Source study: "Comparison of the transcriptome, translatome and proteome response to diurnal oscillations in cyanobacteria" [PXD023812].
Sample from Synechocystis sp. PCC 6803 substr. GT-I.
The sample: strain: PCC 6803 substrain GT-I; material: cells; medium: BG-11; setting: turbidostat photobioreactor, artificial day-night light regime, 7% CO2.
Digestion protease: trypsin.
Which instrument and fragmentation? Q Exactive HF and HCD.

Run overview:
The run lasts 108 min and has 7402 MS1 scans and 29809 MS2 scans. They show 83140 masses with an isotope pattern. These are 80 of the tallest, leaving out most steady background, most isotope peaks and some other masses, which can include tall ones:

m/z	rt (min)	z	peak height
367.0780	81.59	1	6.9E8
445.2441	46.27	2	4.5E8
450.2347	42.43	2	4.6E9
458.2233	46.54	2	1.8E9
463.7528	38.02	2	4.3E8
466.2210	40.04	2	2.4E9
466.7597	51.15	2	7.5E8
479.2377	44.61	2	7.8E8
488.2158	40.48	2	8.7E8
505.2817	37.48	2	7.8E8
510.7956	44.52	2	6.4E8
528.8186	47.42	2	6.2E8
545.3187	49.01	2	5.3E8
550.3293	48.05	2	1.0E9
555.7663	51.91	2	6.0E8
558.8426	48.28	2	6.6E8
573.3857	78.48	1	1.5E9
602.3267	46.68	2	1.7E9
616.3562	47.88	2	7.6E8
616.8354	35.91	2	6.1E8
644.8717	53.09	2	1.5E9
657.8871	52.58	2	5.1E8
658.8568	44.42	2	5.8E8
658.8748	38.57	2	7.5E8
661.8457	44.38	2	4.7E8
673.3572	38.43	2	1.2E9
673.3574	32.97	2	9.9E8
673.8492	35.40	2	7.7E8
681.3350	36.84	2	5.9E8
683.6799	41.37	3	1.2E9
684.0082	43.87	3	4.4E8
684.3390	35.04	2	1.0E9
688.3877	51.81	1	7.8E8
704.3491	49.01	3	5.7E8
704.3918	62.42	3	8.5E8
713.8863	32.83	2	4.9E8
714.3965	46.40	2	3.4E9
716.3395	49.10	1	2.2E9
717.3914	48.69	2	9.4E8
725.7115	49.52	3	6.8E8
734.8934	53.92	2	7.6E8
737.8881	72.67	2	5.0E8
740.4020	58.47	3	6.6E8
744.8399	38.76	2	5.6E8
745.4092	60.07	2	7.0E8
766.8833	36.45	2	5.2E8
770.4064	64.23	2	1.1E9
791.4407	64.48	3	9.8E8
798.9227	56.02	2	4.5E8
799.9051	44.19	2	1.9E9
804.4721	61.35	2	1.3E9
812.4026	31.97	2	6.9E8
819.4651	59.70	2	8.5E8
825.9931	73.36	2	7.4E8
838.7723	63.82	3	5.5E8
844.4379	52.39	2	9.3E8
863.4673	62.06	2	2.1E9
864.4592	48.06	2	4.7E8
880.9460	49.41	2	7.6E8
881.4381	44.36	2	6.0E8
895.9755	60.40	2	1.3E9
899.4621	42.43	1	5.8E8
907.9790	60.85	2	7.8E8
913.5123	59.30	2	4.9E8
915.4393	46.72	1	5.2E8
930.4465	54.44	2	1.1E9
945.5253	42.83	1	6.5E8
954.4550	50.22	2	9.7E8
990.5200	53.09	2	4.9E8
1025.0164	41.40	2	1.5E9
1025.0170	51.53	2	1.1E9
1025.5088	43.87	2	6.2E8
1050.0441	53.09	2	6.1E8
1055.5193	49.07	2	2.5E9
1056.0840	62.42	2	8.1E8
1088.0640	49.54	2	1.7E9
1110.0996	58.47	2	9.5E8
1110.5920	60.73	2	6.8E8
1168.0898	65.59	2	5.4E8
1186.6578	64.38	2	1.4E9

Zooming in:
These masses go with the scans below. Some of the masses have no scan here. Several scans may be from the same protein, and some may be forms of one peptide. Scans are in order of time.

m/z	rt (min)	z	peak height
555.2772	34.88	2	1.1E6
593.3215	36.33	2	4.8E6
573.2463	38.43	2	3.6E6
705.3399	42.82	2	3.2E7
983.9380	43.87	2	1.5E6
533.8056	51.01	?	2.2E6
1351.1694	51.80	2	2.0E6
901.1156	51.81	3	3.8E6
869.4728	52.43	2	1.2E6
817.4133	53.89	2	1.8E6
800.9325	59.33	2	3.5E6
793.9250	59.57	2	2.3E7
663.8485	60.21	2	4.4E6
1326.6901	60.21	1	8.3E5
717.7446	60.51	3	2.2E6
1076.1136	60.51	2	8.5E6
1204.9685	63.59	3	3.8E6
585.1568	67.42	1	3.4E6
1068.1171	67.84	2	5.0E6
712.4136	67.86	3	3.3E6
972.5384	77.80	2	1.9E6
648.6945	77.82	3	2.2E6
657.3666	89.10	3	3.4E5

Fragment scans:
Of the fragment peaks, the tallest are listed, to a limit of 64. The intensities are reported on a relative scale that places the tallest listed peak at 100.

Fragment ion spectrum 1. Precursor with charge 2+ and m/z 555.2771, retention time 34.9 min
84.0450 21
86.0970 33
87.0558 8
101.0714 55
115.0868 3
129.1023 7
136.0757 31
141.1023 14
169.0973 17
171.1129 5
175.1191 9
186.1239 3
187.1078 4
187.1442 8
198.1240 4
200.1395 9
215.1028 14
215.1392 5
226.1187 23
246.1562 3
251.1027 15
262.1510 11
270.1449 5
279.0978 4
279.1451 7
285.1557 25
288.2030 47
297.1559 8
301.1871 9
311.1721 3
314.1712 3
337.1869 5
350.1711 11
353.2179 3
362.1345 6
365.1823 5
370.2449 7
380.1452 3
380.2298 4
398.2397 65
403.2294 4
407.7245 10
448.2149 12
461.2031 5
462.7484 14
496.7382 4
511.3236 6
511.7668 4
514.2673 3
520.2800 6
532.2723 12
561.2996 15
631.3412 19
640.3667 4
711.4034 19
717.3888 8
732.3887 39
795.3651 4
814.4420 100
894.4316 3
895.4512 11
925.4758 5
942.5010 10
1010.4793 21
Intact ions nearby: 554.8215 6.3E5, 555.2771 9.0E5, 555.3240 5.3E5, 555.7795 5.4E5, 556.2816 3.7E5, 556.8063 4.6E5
Assignments: {"175.12": "y(1) +R", "288.20": "y(2) +I", "403.23": "y(3) +D", "532.27": "y(4) +E", "631.34": "y(5) +V", "732.39": "y(6) +T", "895.45": "y(7) +Y", "1010.48": "y(8) +N[+0.9840]", "215.10": "b(2) +VN[+0.9840]", "514.27": "y(4)-H2O", "496.74": "y(8)-H2O++", "461.20": "b(4)-H2O", "187.11": "a(2)", "350.17": "a(3)", "362.13": "internal N[+0.9840]YT-H2O", "380.15": "internal N[+0.9840]YT", "84.05": "imm E-H2O", "86.10": "imm L/I", "136.08": "imm Y"}
Candidates, best first:
1. VN[+0.9840]YTVEDIR	99%

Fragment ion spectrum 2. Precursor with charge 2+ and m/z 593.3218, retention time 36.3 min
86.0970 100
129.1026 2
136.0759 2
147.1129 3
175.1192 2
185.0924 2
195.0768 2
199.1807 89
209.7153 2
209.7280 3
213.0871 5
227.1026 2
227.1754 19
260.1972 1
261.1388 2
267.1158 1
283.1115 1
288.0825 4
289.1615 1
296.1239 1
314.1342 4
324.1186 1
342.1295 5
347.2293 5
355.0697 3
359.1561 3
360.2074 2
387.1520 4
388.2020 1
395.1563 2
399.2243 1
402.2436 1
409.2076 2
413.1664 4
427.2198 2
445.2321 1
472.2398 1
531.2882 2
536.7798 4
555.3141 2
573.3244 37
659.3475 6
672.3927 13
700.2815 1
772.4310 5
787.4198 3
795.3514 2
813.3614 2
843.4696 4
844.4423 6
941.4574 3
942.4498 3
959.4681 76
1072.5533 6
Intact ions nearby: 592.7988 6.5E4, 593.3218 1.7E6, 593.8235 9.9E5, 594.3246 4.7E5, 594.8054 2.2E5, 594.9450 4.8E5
Assignments: {"147.11": "y(1) +K", "260.20": "y(2) +L", "347.23": "y(3) +S", "573.32": "y(5) +PE", "672.39": "y(6) +V", "787.42": "y(7) +D", "844.44": "y(8) +G", "959.47": "y(9) +N[+0.9840]", "1072.55": "y(10) +I", "536.78": "y(10)++", "227.18": "b(2) +II", "399.22": "b(4) +N[+0.9840]G", "129.10": "y(1)-H2O", "555.31": "y(5)-H2O", "941.46": "y(9)-H2O", "942.45": "y(9)-NH3", "199.18": "a(2)", "227.10": "internal PE", "288.08": "internal N[+0.9840]GD", "296.12": "internal PES-H2O", "314.13": "internal PES", "387.15": "internal N[+0.9840]GDV", "427.22": "internal PESL", "86.10": "imm L/I"}
Candidates, best first:
1. IIN[+0.9840]GDVPESLK	99%

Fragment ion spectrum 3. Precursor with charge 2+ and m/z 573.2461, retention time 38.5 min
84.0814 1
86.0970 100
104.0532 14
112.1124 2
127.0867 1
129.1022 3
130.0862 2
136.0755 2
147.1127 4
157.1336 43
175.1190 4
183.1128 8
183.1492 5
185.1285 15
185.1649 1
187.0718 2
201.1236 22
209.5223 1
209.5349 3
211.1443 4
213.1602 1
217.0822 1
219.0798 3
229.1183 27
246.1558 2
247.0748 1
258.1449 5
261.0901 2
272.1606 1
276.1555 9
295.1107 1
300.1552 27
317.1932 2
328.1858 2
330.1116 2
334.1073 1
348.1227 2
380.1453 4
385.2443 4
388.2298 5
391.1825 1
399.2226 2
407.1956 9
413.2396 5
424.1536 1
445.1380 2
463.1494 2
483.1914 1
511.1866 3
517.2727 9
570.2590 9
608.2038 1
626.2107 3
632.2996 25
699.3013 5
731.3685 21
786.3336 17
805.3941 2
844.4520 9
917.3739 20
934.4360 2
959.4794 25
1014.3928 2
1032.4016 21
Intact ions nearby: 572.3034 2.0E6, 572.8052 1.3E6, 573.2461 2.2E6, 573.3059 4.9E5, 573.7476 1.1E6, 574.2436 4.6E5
Assignments: {"147.11": "y(1) +K", "276.16": "y(2) +E", "407.20": "y(3) +M", "570.26": "y(4) +Y", "699.30": "y(5) +E", "786.33": "y(6) +S", "917.37": "y(7) +M", "1032.40": "y(8) +D", "229.12": "b(2) +ID", "129.10": "y(1)-H2O", "130.09": "y(1)-NH3", "258.14": "y(2)-H2O", "1014.39": "y(8)-H2O", "201.12": "a(2)", "217.08": "internal SE", "219.08": "internal MS", "247.07": "internal DM", "261.09": "internal ME", "295.11": "internal YM", "330.11": "internal MSE-H2O", "334.11": "internal DMS", "348.12": "internal MSE", "380.15": "internal SEY", "424.15": "internal EYM", "463.15": "internal DMSE", "511.19": "internal MSEY", "84.08": "imm K-NH3", "86.10": "imm L/I", "104.05": "imm M", "136.08": "imm Y"}
Candidates, best first:
1. IDMSEYMEK	99%
Likely also present: AIDLVDEAAAR (2+), giving y(1) 175.12, b(2) 185.13, y(2) 246.16, b(3) 300.16, y(3) 317.19, y(4) 388.23, b(4) 413.24, y(5) 517.27, y(6) 632.30, y(7) 731.37, y(8) 844.45, y(9) 959.48

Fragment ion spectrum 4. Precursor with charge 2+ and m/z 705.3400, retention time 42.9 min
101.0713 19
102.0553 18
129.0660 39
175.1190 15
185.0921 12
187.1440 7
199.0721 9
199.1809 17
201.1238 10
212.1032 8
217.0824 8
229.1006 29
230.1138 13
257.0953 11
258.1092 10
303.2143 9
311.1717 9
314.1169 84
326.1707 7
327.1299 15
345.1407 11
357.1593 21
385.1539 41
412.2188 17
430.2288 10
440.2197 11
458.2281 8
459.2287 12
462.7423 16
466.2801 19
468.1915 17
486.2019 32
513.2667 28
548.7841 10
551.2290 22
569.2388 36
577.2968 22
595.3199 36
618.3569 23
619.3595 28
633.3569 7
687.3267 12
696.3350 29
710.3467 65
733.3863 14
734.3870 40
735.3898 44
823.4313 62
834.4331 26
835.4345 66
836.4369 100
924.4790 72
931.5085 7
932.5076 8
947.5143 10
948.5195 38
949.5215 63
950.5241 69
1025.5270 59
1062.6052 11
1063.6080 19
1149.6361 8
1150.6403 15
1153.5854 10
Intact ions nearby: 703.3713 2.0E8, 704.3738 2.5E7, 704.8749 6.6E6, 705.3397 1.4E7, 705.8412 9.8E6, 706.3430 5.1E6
Assignments: {"303.21": "y(2) +RK", "466.28": "y(3) +Y", "595.32": "y(4) +E", "710.35": "y(5) +D", "823.43": "y(6) +L", "412.22": "y(6)++", "924.48": "y(7) +T", "462.74": "y(7)++", "1025.53": "y(8) +T", "513.27": "y(8)++", "548.78": "y(9)++ +A", "1153.59": "y(10) +G", "577.30": "y(10)++", "257.10": "b(2) +C[+39.9949]I", "314.12": "b(3) +G", "385.15": "b(4) +A", "486.20": "b(5) +T", "468.19": "b(5)-H2O", "569.24": "b(6)-H2O", "229.10": "a(2)", "357.16": "a(4)", "696.34": "precursor-H2O++", "101.07": "internal GA-CO", "129.07": "internal GA", "212.10": "internal GAT-H2O", "230.11": "internal GAT", "102.06": "imm E"}
Candidates, best first:
1. C[+39.9949]IGATTLDEYRK	75%

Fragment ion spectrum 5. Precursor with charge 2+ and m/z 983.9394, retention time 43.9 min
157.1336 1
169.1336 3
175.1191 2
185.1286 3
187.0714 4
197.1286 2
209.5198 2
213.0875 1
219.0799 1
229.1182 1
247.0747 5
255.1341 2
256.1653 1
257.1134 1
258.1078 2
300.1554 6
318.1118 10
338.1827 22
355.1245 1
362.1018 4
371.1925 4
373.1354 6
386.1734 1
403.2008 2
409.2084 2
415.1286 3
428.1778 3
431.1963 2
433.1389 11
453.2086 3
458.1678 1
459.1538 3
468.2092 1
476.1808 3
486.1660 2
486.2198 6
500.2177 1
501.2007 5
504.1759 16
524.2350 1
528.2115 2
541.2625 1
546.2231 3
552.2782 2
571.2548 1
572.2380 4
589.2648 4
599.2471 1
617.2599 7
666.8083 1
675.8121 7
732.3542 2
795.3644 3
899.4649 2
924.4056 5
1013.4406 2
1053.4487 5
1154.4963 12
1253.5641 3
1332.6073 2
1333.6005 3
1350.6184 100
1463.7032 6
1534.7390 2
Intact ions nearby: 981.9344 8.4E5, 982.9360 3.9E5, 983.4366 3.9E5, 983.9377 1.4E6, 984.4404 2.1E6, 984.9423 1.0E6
Assignments: {"175.12": "y(1) +R", "338.18": "y(2) +Y", "453.21": "y(3) +D", "552.28": "y(4) +V", "795.36": "y(6) +NE", "924.41": "y(7) +E", "1053.45": "y(8) +E", "1154.50": "y(9) +T", "1253.56": "y(10) +V", "1350.62": "y(11) +P", "675.81": "y(11)++", "1463.70": "y(12) +L", "732.35": "y(12)++", "1534.74": "y(13) +A", "187.07": "b(2) +AD", "318.11": "b(3) +M", "433.14": "b(4) +D", "504.18": "b(5) +A", "617.26": "b(6) +L", "1332.61": "y(11)-H2O", "1333.60": "y(11)-NH3", "666.81": "y(11)-H2O++", "415.13": "b(4)-H2O", "486.17": "b(5)-H2O", "599.25": "b(6)-H2O", "476.18": "a(5)", "589.26": "a(6)", "157.13": "internal AL-CO", "169.13": "internal PV-CO", "185.13": "internal AL", "197.13": "internal PV", "219.08": "internal DM-CO", "229.12": "internal EV", "247.07": "internal DM", "300.16": "internal DAL", "355.12": "internal EEN-H2O", "362.10": "internal DMD", "373.14": "internal EEN", "431.20": "internal MDAL"}
Candidates, best first:
1. ADMDALPVTEENEVDYR	99%

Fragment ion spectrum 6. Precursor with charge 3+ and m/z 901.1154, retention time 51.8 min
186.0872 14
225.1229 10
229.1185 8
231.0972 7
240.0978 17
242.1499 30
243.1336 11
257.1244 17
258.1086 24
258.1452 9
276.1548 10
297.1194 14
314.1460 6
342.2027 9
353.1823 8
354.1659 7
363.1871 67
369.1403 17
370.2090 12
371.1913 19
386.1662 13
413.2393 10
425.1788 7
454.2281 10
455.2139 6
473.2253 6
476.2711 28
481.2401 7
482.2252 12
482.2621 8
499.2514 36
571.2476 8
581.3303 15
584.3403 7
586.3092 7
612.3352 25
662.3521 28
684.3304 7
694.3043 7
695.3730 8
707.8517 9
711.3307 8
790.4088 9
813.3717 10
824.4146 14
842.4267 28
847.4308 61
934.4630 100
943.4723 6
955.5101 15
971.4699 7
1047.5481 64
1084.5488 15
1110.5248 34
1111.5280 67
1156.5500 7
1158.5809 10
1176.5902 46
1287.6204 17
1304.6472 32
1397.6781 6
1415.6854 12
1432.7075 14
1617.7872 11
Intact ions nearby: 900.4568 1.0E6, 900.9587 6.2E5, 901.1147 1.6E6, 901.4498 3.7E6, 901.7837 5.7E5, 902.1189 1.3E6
Assignments: {"276.15": "y(2) +EK", "363.19": "y(3) +S", "476.27": "y(4) +L", "662.35": "y(5) +W", "790.41": "y(6) +Q", "847.43": "y(7) +G", "934.46": "y(8) +S", "1047.55": "y(9) +L", "1176.59": "y(10) +E", "1304.65": "y(11) +Q", "1432.71": "y(12) +Q", "1617.79": "y(14) +GQ", "242.15": "b(2) +IQ", "370.21": "b(3) +Q", "499.25": "b(4) +E", "612.34": "b(5) +I", "842.43": "b(7) +TE", "955.51": "b(8) +L", "1084.55": "b(9) +E", "258.15": "y(2)-H2O", "1158.58": "y(10)-H2O", "1287.62": "y(11)-NH3", "1415.69": "y(12)-NH3", "707.85": "y(12)-H2O++", "225.12": "b(2)-NH3", "353.18": "b(3)-NH3", "481.24": "b(4)-H2O", "482.23": "b(4)-NH3", "695.37": "b(6)-H2O", "824.41": "b(7)-H2O", "584.34": "a(5)", "186.09": "internal GQ", "231.10": "internal TE", "240.10": "internal QE-H2O", "243.13": "internal EI", "257.12": "internal QQ", "258.11": "internal QE", "314.15": "internal GQQ", "371.19": "internal QEI", "386.17": "internal QQE", "473.23": "internal EITE"}
Candidates, best first:
1. IQQEITELEGQQQELSGQWLSEK	99%

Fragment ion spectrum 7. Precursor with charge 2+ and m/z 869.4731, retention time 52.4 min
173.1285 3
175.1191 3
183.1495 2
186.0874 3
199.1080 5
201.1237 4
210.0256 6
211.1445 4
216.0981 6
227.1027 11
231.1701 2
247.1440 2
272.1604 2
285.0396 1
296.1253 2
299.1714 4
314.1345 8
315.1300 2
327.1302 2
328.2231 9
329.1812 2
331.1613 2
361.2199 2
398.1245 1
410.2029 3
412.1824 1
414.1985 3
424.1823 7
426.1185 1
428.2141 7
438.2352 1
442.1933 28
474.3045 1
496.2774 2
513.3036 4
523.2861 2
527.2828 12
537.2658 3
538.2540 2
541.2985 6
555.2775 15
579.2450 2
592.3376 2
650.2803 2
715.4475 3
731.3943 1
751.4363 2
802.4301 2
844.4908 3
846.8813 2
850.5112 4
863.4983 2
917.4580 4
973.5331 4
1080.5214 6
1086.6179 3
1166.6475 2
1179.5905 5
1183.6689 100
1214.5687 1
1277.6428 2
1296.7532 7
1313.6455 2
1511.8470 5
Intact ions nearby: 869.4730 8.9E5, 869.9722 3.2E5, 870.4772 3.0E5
Assignments: {"175.12": "y(1) +R", "361.22": "y(3) +SV", "474.30": "y(4) +L", "715.45": "y(6) +LQ", "844.49": "y(7) +E", "973.53": "y(8) +E", "1086.62": "y(9) +I", "1183.67": "y(10) +P", "592.34": "y(10)++", "1296.75": "y(11) +I", "1511.85": "y(13) +SQ", "227.10": "b(2) +PE", "314.13": "b(3) +S", "442.19": "b(4) +Q", "555.28": "b(5) +I", "1166.65": "y(10)-NH3", "296.13": "b(3)-H2O", "424.18": "b(4)-H2O", "537.27": "b(5)-H2O", "538.25": "b(5)-NH3", "199.11": "a(2)", "414.20": "a(4)", "527.28": "a(5)", "173.13": "internal LS-CO", "183.15": "internal IP-CO", "201.12": "internal LS", "211.14": "internal IP", "216.10": "internal SQ", "329.18": "internal SQI"}
Candidates, best first:
1. PESQIPIEELQLSVR	99%

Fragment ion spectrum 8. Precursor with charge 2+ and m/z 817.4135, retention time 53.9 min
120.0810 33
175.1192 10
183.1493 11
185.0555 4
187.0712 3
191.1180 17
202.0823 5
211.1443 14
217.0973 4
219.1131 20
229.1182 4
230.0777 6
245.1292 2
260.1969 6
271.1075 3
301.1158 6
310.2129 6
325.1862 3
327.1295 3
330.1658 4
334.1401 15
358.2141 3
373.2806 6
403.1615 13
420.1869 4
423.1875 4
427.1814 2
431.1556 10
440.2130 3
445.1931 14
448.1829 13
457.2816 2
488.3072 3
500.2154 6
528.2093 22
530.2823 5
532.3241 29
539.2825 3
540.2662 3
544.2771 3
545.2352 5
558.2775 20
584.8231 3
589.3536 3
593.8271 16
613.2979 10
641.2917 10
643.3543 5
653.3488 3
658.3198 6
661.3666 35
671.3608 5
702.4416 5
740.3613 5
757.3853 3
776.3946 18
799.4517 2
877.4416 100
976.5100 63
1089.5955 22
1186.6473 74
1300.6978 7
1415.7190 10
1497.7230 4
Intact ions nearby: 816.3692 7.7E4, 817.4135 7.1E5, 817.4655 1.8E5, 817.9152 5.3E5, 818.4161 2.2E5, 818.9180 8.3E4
Assignments: {"175.12": "y(1) +R", "532.32": "y(4) +PFI", "661.37": "y(5) +E", "776.39": "y(6) +D", "877.44": "y(7) +T", "976.51": "y(8) +V", "1089.60": "y(9) +L", "1186.65": "y(10) +P", "593.83": "y(10)++", "1300.70": "y(11) +N", "1415.72": "y(12) +D", "219.11": "b(2) +FA", "334.14": "b(3) +D", "448.18": "b(4) +N", "545.24": "b(5) +P", "658.32": "b(6) +L", "757.39": "b(7) +V", "643.35": "y(5)-H2O", "584.82": "y(10)-H2O++", "431.16": "b(4)-NH3", "528.21": "b(5)-NH3", "641.29": "b(6)-NH3", "740.36": "b(7)-NH3", "191.12": "a(2)", "420.19": "a(4)", "183.15": "internal PL-CO", "187.07": "internal AD", "202.08": "internal DN-CO", "211.14": "internal PL", "230.08": "internal DN", "245.13": "internal PF", "301.12": "internal ADN", "310.21": "internal PLV", "325.19": "internal NPL", "327.13": "internal DNP", "358.21": "internal PFI", "440.21": "internal DNPL", "445.19": "internal VTDE", "120.08": "imm F"}
Candidates, best first:
1. FADNPLVTDEPFIR	99%

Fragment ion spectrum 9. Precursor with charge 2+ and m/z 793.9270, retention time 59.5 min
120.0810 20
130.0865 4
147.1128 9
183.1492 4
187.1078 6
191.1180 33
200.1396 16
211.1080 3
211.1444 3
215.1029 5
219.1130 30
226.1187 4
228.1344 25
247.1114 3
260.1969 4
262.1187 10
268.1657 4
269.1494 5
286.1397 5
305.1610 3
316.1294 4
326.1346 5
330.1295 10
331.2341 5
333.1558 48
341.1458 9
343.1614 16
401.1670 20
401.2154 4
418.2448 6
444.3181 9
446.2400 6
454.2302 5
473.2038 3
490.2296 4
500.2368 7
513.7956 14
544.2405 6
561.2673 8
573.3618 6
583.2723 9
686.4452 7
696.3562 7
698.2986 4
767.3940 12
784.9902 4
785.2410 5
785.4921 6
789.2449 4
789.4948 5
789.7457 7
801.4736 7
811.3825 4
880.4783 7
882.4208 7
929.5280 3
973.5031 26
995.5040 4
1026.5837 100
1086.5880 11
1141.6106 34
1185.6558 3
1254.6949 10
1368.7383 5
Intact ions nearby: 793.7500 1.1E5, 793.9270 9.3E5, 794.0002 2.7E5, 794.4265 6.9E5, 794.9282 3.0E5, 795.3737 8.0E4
Assignments: {"147.11": "y(1) +K", "260.20": "y(2) +I", "331.23": "y(3) +A", "444.32": "y(4) +L", "573.36": "y(5) +E", "686.45": "y(6) +L", "801.47": "y(7) +D", "929.53": "y(8) +Q", "1026.58": "y(9) +P", "513.80": "y(9)++", "1141.61": "y(10) +D", "1254.69": "y(11) +L", "1368.74": "y(12) +N", "219.11": "b(2) +AF", "333.16": "b(3) +N", "446.24": "b(4) +L", "561.27": "b(5) +D", "130.09": "y(1)-NH3", "316.13": "b(3)-NH3", "544.24": "b(5)-NH3", "191.12": "a(2)", "305.16": "a(3)", "418.24": "a(4)", "200.14": "internal NL-CO", "226.12": "internal PQ", "228.13": "internal NL", "262.12": "internal FN", "341.15": "internal DPQ", "343.16": "internal NLD", "454.23": "internal LDPQ", "490.23": "internal FNLD", "583.27": "internal PQDLE", "696.36": "internal PQDLEL", "120.08": "imm F"}
Candidates, best first:
1. AFNLDPQDLELAIK	99%
Likely also present: DVDAVLPLVEEC[+57.0215]VK (2+), giving b(2) 215.10, b(3) 330.13, b(4) 401.17, b(5) 500.24, y(8) 973.50, y(9) 1086.59, y(10) 1185.66

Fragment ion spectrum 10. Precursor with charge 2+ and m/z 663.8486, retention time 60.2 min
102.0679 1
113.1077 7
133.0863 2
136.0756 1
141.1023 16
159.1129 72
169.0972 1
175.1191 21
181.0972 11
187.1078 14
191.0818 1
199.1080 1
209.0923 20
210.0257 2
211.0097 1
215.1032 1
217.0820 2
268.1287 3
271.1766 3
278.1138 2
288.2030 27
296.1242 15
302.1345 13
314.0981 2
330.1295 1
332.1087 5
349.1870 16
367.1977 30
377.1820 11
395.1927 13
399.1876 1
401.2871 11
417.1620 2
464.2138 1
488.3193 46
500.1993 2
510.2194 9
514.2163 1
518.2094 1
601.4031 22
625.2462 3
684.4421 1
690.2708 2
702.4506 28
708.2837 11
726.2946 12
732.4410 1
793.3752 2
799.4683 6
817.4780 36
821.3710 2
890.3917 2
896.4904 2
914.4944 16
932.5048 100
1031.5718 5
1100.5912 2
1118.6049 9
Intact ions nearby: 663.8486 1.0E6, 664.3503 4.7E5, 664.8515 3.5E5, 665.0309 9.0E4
Assignments: {"175.12": "y(1) +R", "288.20": "y(2) +L", "401.29": "y(3) +I", "488.32": "y(4) +S", "601.40": "y(5) +I", "702.45": "y(6) +T", "817.48": "y(7) +D", "932.50": "y(8) +D", "1031.57": "y(9) +V", "1118.60": "y(10) +S", "209.09": "b(2) +[-17.0265]-QP", "296.12": "b(3) +S", "395.19": "b(4) +V", "510.22": "b(5) +D", "625.25": "b(6) +D", "726.29": "b(7) +T", "271.18": "y(2)-NH3", "684.44": "y(6)-H2O", "799.47": "y(7)-H2O", "914.49": "y(8)-H2O", "1100.59": "y(10)-H2O", "191.08": "b(2)-H2O", "278.11": "b(3)-H2O", "377.18": "b(4)-H2O", "708.28": "b(7)-H2O", "821.37": "b(8)-H2O", "181.10": "a(2)", "268.13": "a(3)", "367.20": "a(4)", "159.11": "internal SV-CO", "169.10": "internal SV-H2O", "187.11": "internal SV", "215.10": "internal VD", "217.08": "internal DT", "302.13": "internal SVD", "314.10": "internal DDT-H2O", "330.13": "internal VDD", "332.11": "internal DDT", "399.19": "internal PSVD", "417.16": "internal SVDD", "514.22": "internal PSVDD"}
Candidates, best first:
1. [-17.0265]-QPSVDDTISILR	99%

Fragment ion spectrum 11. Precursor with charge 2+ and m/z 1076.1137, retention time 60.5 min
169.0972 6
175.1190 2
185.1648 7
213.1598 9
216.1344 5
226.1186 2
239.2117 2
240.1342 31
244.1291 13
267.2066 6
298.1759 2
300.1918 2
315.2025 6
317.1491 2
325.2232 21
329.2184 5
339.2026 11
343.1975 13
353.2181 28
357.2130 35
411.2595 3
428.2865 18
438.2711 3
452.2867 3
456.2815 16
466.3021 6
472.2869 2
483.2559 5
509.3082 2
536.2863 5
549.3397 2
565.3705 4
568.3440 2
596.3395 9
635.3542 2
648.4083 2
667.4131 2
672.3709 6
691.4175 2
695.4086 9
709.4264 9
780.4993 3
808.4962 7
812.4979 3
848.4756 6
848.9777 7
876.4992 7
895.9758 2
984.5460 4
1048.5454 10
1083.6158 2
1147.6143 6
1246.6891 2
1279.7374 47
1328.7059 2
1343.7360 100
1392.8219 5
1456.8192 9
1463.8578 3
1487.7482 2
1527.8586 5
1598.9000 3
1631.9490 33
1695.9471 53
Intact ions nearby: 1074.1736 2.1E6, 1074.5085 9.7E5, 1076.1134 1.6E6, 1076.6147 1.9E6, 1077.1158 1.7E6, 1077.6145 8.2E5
Assignments: {"175.12": "y(1) +R", "536.29": "y(4) +TLM[+15.9949]", "635.35": "y(5) +V", "876.50": "y(7) +QL", "1048.55": "y(9) +GD", "1147.61": "y(10) +V", "1246.69": "y(11) +V", "1343.74": "y(12) +P", "672.37": "y(12)++", "1456.82": "y(13) +I", "1527.86": "y(14) +A", "1598.90": "y(15) +A", "1695.95": "y(16) +P", "848.48": "y(16)++", "213.16": "b(2) +IV", "300.19": "b(3) +S", "357.21": "b(4) +G", "456.28": "b(5) +V", "695.41": "b(8) +PAA", "808.50": "b(9) +I", "472.29": "y(4)-CH4SO", "812.50": "y(7)-CH4SO", "984.55": "y(9)-CH4SO", "1083.62": "y(10)-CH4SO", "1279.74": "y(12)-CH4SO", "1392.82": "y(13)-CH4SO", "1463.86": "y(14)-CH4SO", "1631.95": "y(16)-CH4SO", "339.20": "b(4)-H2O", "438.27": "b(5)-H2O", "185.16": "a(2)", "329.22": "a(4)", "428.29": "a(5)", "667.41": "a(8)", "780.50": "a(9)", "169.10": "internal PA", "226.12": "internal VSG-H2O", "240.13": "internal PAA", "244.13": "internal VSG", "343.20": "internal VSGV", "353.22": "internal PAAI", "549.34": "internal PAAIPV", "848.98": "y(16)++ isotope"}
Candidates, best first:
1. IVSGVPAAIPVVGDQLVTLM[+15.9949]R	99%

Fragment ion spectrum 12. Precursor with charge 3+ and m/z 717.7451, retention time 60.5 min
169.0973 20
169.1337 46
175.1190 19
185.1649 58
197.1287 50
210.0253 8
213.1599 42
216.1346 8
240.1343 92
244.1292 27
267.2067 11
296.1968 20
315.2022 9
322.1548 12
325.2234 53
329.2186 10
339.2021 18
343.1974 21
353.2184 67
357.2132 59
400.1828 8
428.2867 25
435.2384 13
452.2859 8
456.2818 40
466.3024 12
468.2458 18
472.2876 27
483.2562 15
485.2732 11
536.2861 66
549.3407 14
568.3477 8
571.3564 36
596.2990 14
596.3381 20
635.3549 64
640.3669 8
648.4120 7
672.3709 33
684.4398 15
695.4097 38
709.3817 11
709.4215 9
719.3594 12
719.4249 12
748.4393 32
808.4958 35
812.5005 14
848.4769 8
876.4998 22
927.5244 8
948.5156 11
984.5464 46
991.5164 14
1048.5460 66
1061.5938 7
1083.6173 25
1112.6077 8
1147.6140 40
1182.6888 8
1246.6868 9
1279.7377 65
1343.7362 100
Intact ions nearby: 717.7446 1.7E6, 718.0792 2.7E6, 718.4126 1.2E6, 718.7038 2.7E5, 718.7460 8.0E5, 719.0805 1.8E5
Same neutral mass as scan 11, at another charge and at about the same time. Recurring here: that scan's y(5), y(7), y(9), y(10), y(11), y(12), y(12)++ and y(16)++.
Assignments: {"175.12": "y(1) +R", "322.15": "y(2) +M[+15.9949]", "435.24": "y(3) +L", "536.29": "y(4) +T", "635.35": "y(5) +V", "748.44": "y(6) +L", "876.50": "y(7) +Q", "991.52": "y(8) +D", "1048.55": "y(9) +G", "1147.61": "y(10) +V", "1246.69": "y(11) +V", "1343.74": "y(12) +P", "672.37": "y(12)++", "848.48": "y(16)++", "213.16": "b(2) +IV", "357.21": "b(4) +SG", "456.28": "b(5) +V", "695.41": "b(8) +PAA", "808.50": "b(9) +I", "472.29": "y(4)-CH4SO", "571.36": "y(5)-CH4SO", "684.44": "y(6)-CH4SO", "812.50": "y(7)-CH4SO", "927.52": "y(8)-CH4SO", "984.55": "y(9)-CH4SO", "1083.62": "y(10)-CH4SO", "1182.69": "y(11)-CH4SO", "1279.74": "y(12)-CH4SO", "339.20": "b(4)-H2O", "185.16": "a(2)", "329.22": "a(4)", "428.29": "a(5)", "169.10": "internal PA", "169.13": "internal VP-CO", "197.13": "internal VP", "240.13": "internal PAA", "244.13": "internal VSG", "296.20": "internal PVV", "343.20": "internal VSGV", "353.22": "internal PAAI", "400.18": "internal VGDQ", "468.25": "internal PVVGD", "549.34": "internal PAAIPV"}
Candidates, best first:
1. IVSGVPAAIPVVGDQLVTLM[+15.9949]R	99%

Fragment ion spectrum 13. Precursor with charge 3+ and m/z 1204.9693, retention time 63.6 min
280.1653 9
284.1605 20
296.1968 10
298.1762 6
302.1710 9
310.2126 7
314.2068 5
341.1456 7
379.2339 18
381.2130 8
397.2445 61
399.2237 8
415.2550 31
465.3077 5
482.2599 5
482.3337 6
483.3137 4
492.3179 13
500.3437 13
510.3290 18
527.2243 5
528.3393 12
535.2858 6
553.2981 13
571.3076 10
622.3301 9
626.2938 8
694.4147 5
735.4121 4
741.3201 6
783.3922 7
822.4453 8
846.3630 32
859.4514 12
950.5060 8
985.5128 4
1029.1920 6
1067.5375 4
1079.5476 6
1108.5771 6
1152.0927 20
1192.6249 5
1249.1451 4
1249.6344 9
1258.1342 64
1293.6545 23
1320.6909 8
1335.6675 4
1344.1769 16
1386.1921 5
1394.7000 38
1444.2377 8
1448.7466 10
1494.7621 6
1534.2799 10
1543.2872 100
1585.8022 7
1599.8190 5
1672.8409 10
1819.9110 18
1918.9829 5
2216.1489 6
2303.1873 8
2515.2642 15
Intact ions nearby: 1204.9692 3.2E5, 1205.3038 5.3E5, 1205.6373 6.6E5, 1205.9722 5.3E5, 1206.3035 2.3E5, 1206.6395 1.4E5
Assignments: {"622.33": "y(5)", "735.41": "y(6) +L", "822.45": "y(7) +S", "950.51": "y(8) +Q", "1079.55": "y(9) +E", "1192.62": "y(10) +L", "1320.69": "y(11) +Q", "1448.75": "y(12) +Q", "1585.80": "y(13) +H", "1672.84": "y(14) +S", "1819.91": "y(15) +F", "1918.98": "y(16) +V", "2216.15": "y(19) +PSL", "1108.58": "y(19)++", "2303.19": "y(20) +S", "1152.09": "y(20)++", "2515.26": "y(22) +PD", "1258.13": "y(22)++", "1293.65": "y(23)++ +A", "1344.18": "y(24)++ +T", "1394.70": "y(25)++ +T", "1444.24": "y(26)++ +V", "1494.76": "y(27)++ +T", "1543.29": "y(28)++ +P", "1599.82": "y(29)++ +L", "314.21": "b(3) +LSL", "415.26": "b(4) +T", "528.34": "b(5) +L", "1249.63": "y(22)-NH3++", "1335.67": "y(24)-NH3++", "1386.19": "y(25)-NH3++", "1534.28": "y(28)-H2O++", "296.20": "b(3)-H2O", "397.24": "b(4)-H2O", "510.33": "b(5)-H2O", "500.34": "a(5)", "280.17": "internal PTV-H2O", "284.16": "internal SLT-H2O", "298.18": "internal PTV", "302.17": "internal SLT", "399.22": "internal PTVT", "571.31": "internal PTVTTA"}
Candidates, best first:
1. LSLTLPTVTTAPDSPSLVFSHQQLEQSLGNYLR	99%

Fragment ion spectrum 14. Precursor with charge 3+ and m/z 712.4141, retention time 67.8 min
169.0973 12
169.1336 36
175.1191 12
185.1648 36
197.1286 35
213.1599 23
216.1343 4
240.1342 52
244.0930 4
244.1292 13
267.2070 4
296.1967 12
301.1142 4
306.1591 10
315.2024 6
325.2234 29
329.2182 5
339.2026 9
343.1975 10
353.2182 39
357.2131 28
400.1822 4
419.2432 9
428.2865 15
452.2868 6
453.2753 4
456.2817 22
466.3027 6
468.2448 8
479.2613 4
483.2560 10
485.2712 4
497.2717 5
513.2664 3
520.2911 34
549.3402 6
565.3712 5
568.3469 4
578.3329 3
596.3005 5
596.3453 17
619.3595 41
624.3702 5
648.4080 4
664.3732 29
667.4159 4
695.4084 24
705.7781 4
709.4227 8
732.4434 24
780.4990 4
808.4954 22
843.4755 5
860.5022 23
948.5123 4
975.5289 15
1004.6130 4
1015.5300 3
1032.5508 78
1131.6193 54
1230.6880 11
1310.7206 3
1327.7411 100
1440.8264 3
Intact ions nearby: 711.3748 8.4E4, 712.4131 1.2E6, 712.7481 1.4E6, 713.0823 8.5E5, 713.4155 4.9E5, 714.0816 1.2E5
Relative to scan 11, the neutral mass is about 15.99 Da lighter. The peaks in common include scan 11's b(2), b(4), b(5), b(8), b(9) and y(1). Moved by the same mass: scan 11's y(4) to 520.29, y(5) to 619.36, y(7) to 860.50, y(9) to 1032.55, y(10) to 1131.62.
Assignments: {"175.12": "y(1) +R", "306.16": "y(2) +M", "419.24": "y(3) +L", "520.29": "y(4) +T", "619.36": "y(5) +V", "732.44": "y(6) +L", "860.50": "y(7) +Q", "975.53": "y(8) +D", "1032.55": "y(9) +G", "1131.62": "y(10) +V", "1230.69": "y(11) +V", "1327.74": "y(12) +P", "664.37": "y(12)++", "1440.83": "y(13) +I", "213.16": "b(2) +IV", "357.21": "b(4) +SG", "456.28": "b(5) +V", "624.37": "b(7) +PA", "695.41": "b(8) +A", "808.50": "b(9) +I", "1004.61": "b(11) +PV", "843.48": "y(7)-NH3", "479.26": "y(8)-H2O++", "1015.53": "y(9)-NH3", "1310.72": "y(12)-NH3", "339.20": "b(4)-H2O", "185.16": "a(2)", "329.22": "a(4)", "428.29": "a(5)", "667.42": "a(8)", "780.50": "a(9)", "169.10": "internal PA", "169.13": "internal VP-CO", "197.13": "internal VP", "240.13": "internal PAA", "244.09": "internal DQ", "244.13": "internal VSG", "296.20": "internal PVV", "301.11": "internal GDQ", "343.20": "internal VSGV", "353.22": "internal PAAI", "400.18": "internal VGDQ", "468.24": "internal PVVGD", "549.34": "internal PAAIPV", "596.30": "internal PVVGDQ"}
Candidates, best first:
1. IVSGVPAAIPVVGDQLVTLMR	99%

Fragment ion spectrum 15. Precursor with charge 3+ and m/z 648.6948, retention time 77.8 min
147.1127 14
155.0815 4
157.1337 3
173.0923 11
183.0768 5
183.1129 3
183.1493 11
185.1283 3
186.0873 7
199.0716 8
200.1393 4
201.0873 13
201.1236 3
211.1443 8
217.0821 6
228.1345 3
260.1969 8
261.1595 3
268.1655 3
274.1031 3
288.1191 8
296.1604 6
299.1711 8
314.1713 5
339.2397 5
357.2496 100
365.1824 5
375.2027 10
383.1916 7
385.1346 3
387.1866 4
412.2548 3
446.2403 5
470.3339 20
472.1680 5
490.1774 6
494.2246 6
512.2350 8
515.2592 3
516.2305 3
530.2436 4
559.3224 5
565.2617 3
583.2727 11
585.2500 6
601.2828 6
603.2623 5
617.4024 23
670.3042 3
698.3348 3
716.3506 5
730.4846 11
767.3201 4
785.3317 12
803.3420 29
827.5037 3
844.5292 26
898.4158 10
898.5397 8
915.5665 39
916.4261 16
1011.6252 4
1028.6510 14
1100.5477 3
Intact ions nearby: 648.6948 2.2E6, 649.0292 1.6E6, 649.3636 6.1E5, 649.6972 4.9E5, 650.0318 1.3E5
Assignments: {"147.11": "y(1) +K", "260.20": "y(2) +L", "357.25": "y(3) +P", "470.33": "y(4) +I", "617.40": "y(5) +F", "730.48": "y(6) +L", "844.53": "y(7) +N", "915.57": "y(8) +A", "1028.65": "y(9) +I", "201.09": "b(2) +EA", "314.17": "b(3) +L", "530.24": "b(5) +SE", "601.28": "b(6) +A", "803.34": "b(8) +SD", "916.43": "b(9) +I", "1100.55": "b(11) +IA", "339.24": "y(3)-H2O", "827.50": "y(7)-NH3", "898.54": "y(8)-NH3", "1011.63": "y(9)-NH3", "183.08": "b(2)-H2O", "296.16": "b(3)-H2O", "383.19": "b(4)-H2O", "512.24": "b(5)-H2O", "583.27": "b(6)-H2O", "670.30": "b(7)-H2O", "785.33": "b(8)-H2O", "898.42": "b(9)-H2O", "173.09": "a(2)", "157.13": "internal AL-CO", "183.11": "internal LS-H2O", "183.15": "internal IP-CO", "185.13": "internal AL", "186.09": "internal AN", "199.07": "internal SE-H2O", "200.14": "internal NL-CO", "201.12": "internal LS", "211.14": "internal IP", "217.08": "internal SE", "228.13": "internal NL", "261.16": "internal LF", "274.10": "internal ASD", "288.12": "internal SEA", "299.17": "internal IAN", "375.20": "internal NLF", "387.19": "internal ASDI", "412.25": "internal IIAN", "446.24": "internal ANLF"}
Candidates, best first:
1. EALSEASDIIANLFIPLK	99%

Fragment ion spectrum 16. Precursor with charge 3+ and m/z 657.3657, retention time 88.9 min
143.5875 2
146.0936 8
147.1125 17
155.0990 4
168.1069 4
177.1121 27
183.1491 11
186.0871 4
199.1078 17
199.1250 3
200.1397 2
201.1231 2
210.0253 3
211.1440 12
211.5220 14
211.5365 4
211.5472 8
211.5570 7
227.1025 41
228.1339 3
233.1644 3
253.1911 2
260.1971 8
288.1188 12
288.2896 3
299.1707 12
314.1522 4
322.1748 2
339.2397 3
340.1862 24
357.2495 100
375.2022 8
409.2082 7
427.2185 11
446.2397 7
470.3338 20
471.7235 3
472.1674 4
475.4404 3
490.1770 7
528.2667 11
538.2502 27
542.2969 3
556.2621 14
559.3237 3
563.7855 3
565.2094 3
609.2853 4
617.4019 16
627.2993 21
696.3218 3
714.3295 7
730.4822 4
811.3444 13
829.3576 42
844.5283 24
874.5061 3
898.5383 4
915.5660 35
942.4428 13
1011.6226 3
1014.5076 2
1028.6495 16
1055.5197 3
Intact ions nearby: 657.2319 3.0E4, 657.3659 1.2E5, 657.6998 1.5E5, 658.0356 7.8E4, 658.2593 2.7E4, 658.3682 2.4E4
Relative to scan 15, the neutral mass is about 26.01 Da heavier. Shared peaks include scan 15's y(2), y(3), y(4), y(5), y(6), y(7), y(8) and y(9). Moved by the same mass: that scan's b(2) to 227.10, b(3) to 340.19, b(5) to 556.26, b(6) to 627.30, b(8) to 829.36.
Assignments: {"147.11": "y(1) +K", "260.20": "y(2) +L", "357.25": "y(3) +P", "470.33": "y(4) +I", "617.40": "y(5) +F", "730.48": "y(6) +L", "844.53": "y(7) +N", "915.57": "y(8) +A", "1028.65": "y(9) +I", "227.10": "b(2) +[+26.0157]-EA", "340.19": "b(3) +L", "427.22": "b(4) +S", "556.26": "b(5) +E", "627.30": "b(6) +A", "714.33": "b(7) +S", "829.36": "b(8) +D", "942.44": "b(9) +I", "1055.52": "b(10) +I", "339.24": "y(3)-H2O", "898.54": "y(8)-NH3", "1011.62": "y(9)-NH3", "322.17": "b(3)-H2O", "409.21": "b(4)-H2O", "538.25": "b(5)-H2O", "609.29": "b(6)-H2O", "696.32": "b(7)-H2O", "811.34": "b(8)-H2O", "199.11": "a(2)", "528.27": "a(5)", "183.15": "internal IP-CO", "186.09": "internal AN", "200.14": "internal NL-CO", "201.12": "internal LS", "211.14": "internal IP", "228.13": "internal NL", "288.12": "internal SEA", "299.17": "internal IAN", "375.20": "internal NLF", "446.24": "internal ANLF"}
Candidates, best first:
1. [+26.0157]-EALSEASDIIANLFIPLK	90%

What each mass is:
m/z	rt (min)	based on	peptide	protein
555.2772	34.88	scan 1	VN[+0.9840]YTVEDIR	rpoA
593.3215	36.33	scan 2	IIN[+0.9840]GDVPESLK	clpB1
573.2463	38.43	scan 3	IDMSEYMEK	clpB1 (or a close relative)
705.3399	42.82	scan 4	C[+39.9949]IGATTLDEYRK (uncertain)	clpB1 (or a close relative), if the peptide is right
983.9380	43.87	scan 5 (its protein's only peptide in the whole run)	ADMDALPVTEENEVDYR	ama (rests on one peptide)
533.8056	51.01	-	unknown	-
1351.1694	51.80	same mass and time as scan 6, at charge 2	IQQEITELEGQQQELSGQWLSEK	clpB1
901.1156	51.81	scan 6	IQQEITELEGQQQELSGQWLSEK	clpB1
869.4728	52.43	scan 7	PESQIPIEELQLSVR	rpoA
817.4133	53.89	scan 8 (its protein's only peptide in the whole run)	FADNPLVTDEPFIR	Slr1143 protein (P73272) (rests on one peptide)
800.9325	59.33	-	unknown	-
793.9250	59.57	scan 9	AFNLDPQDLELAIK	clpB1
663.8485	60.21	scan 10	[-17.0265]-QPSVDDTISILR	clpB1
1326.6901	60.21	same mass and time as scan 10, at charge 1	[-17.0265]-QPSVDDTISILR	clpB1
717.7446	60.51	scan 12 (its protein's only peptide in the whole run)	IVSGVPAAIPVVGDQLVTLM[+15.9949]R	petB (rests on one peptide)
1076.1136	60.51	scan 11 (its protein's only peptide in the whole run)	IVSGVPAAIPVVGDQLVTLM[+15.9949]R	petB (rests on one peptide)
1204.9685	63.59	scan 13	LSLTLPTVTTAPDSPSLVFSHQQLEQSLGNYLR	minC
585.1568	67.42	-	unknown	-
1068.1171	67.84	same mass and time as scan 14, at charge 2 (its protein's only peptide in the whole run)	IVSGVPAAIPVVGDQLVTLMR	petB (rests on one peptide)
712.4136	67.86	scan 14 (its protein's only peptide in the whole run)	IVSGVPAAIPVVGDQLVTLMR	petB (rests on one peptide)
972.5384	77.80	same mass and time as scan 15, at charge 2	EALSEASDIIANLFIPLK	rpoA
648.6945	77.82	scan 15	EALSEASDIIANLFIPLK	rpoA
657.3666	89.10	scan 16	[+26.0157]-EALSEASDIIANLFIPLK	rpoA

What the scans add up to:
- Scans 1, 7, 15 and 16: 3 peptides of DNA-directed RNA polymerase subunit alpha (rpoA, P73297). These scans cover residues 176-184, 208-225 and 243-257 of its 314 residues.
- Scans 2, 3, 6, 9 and 10: 5 peptides of Chaperone protein ClpB 1 (clpB1, P74459). These scans cover residues 130-143, 225-235, 344-355, 455-477 and 647-655 of its 898 residues. 1 of the peptides could also come from a close relative. Scan 4 may belong here too.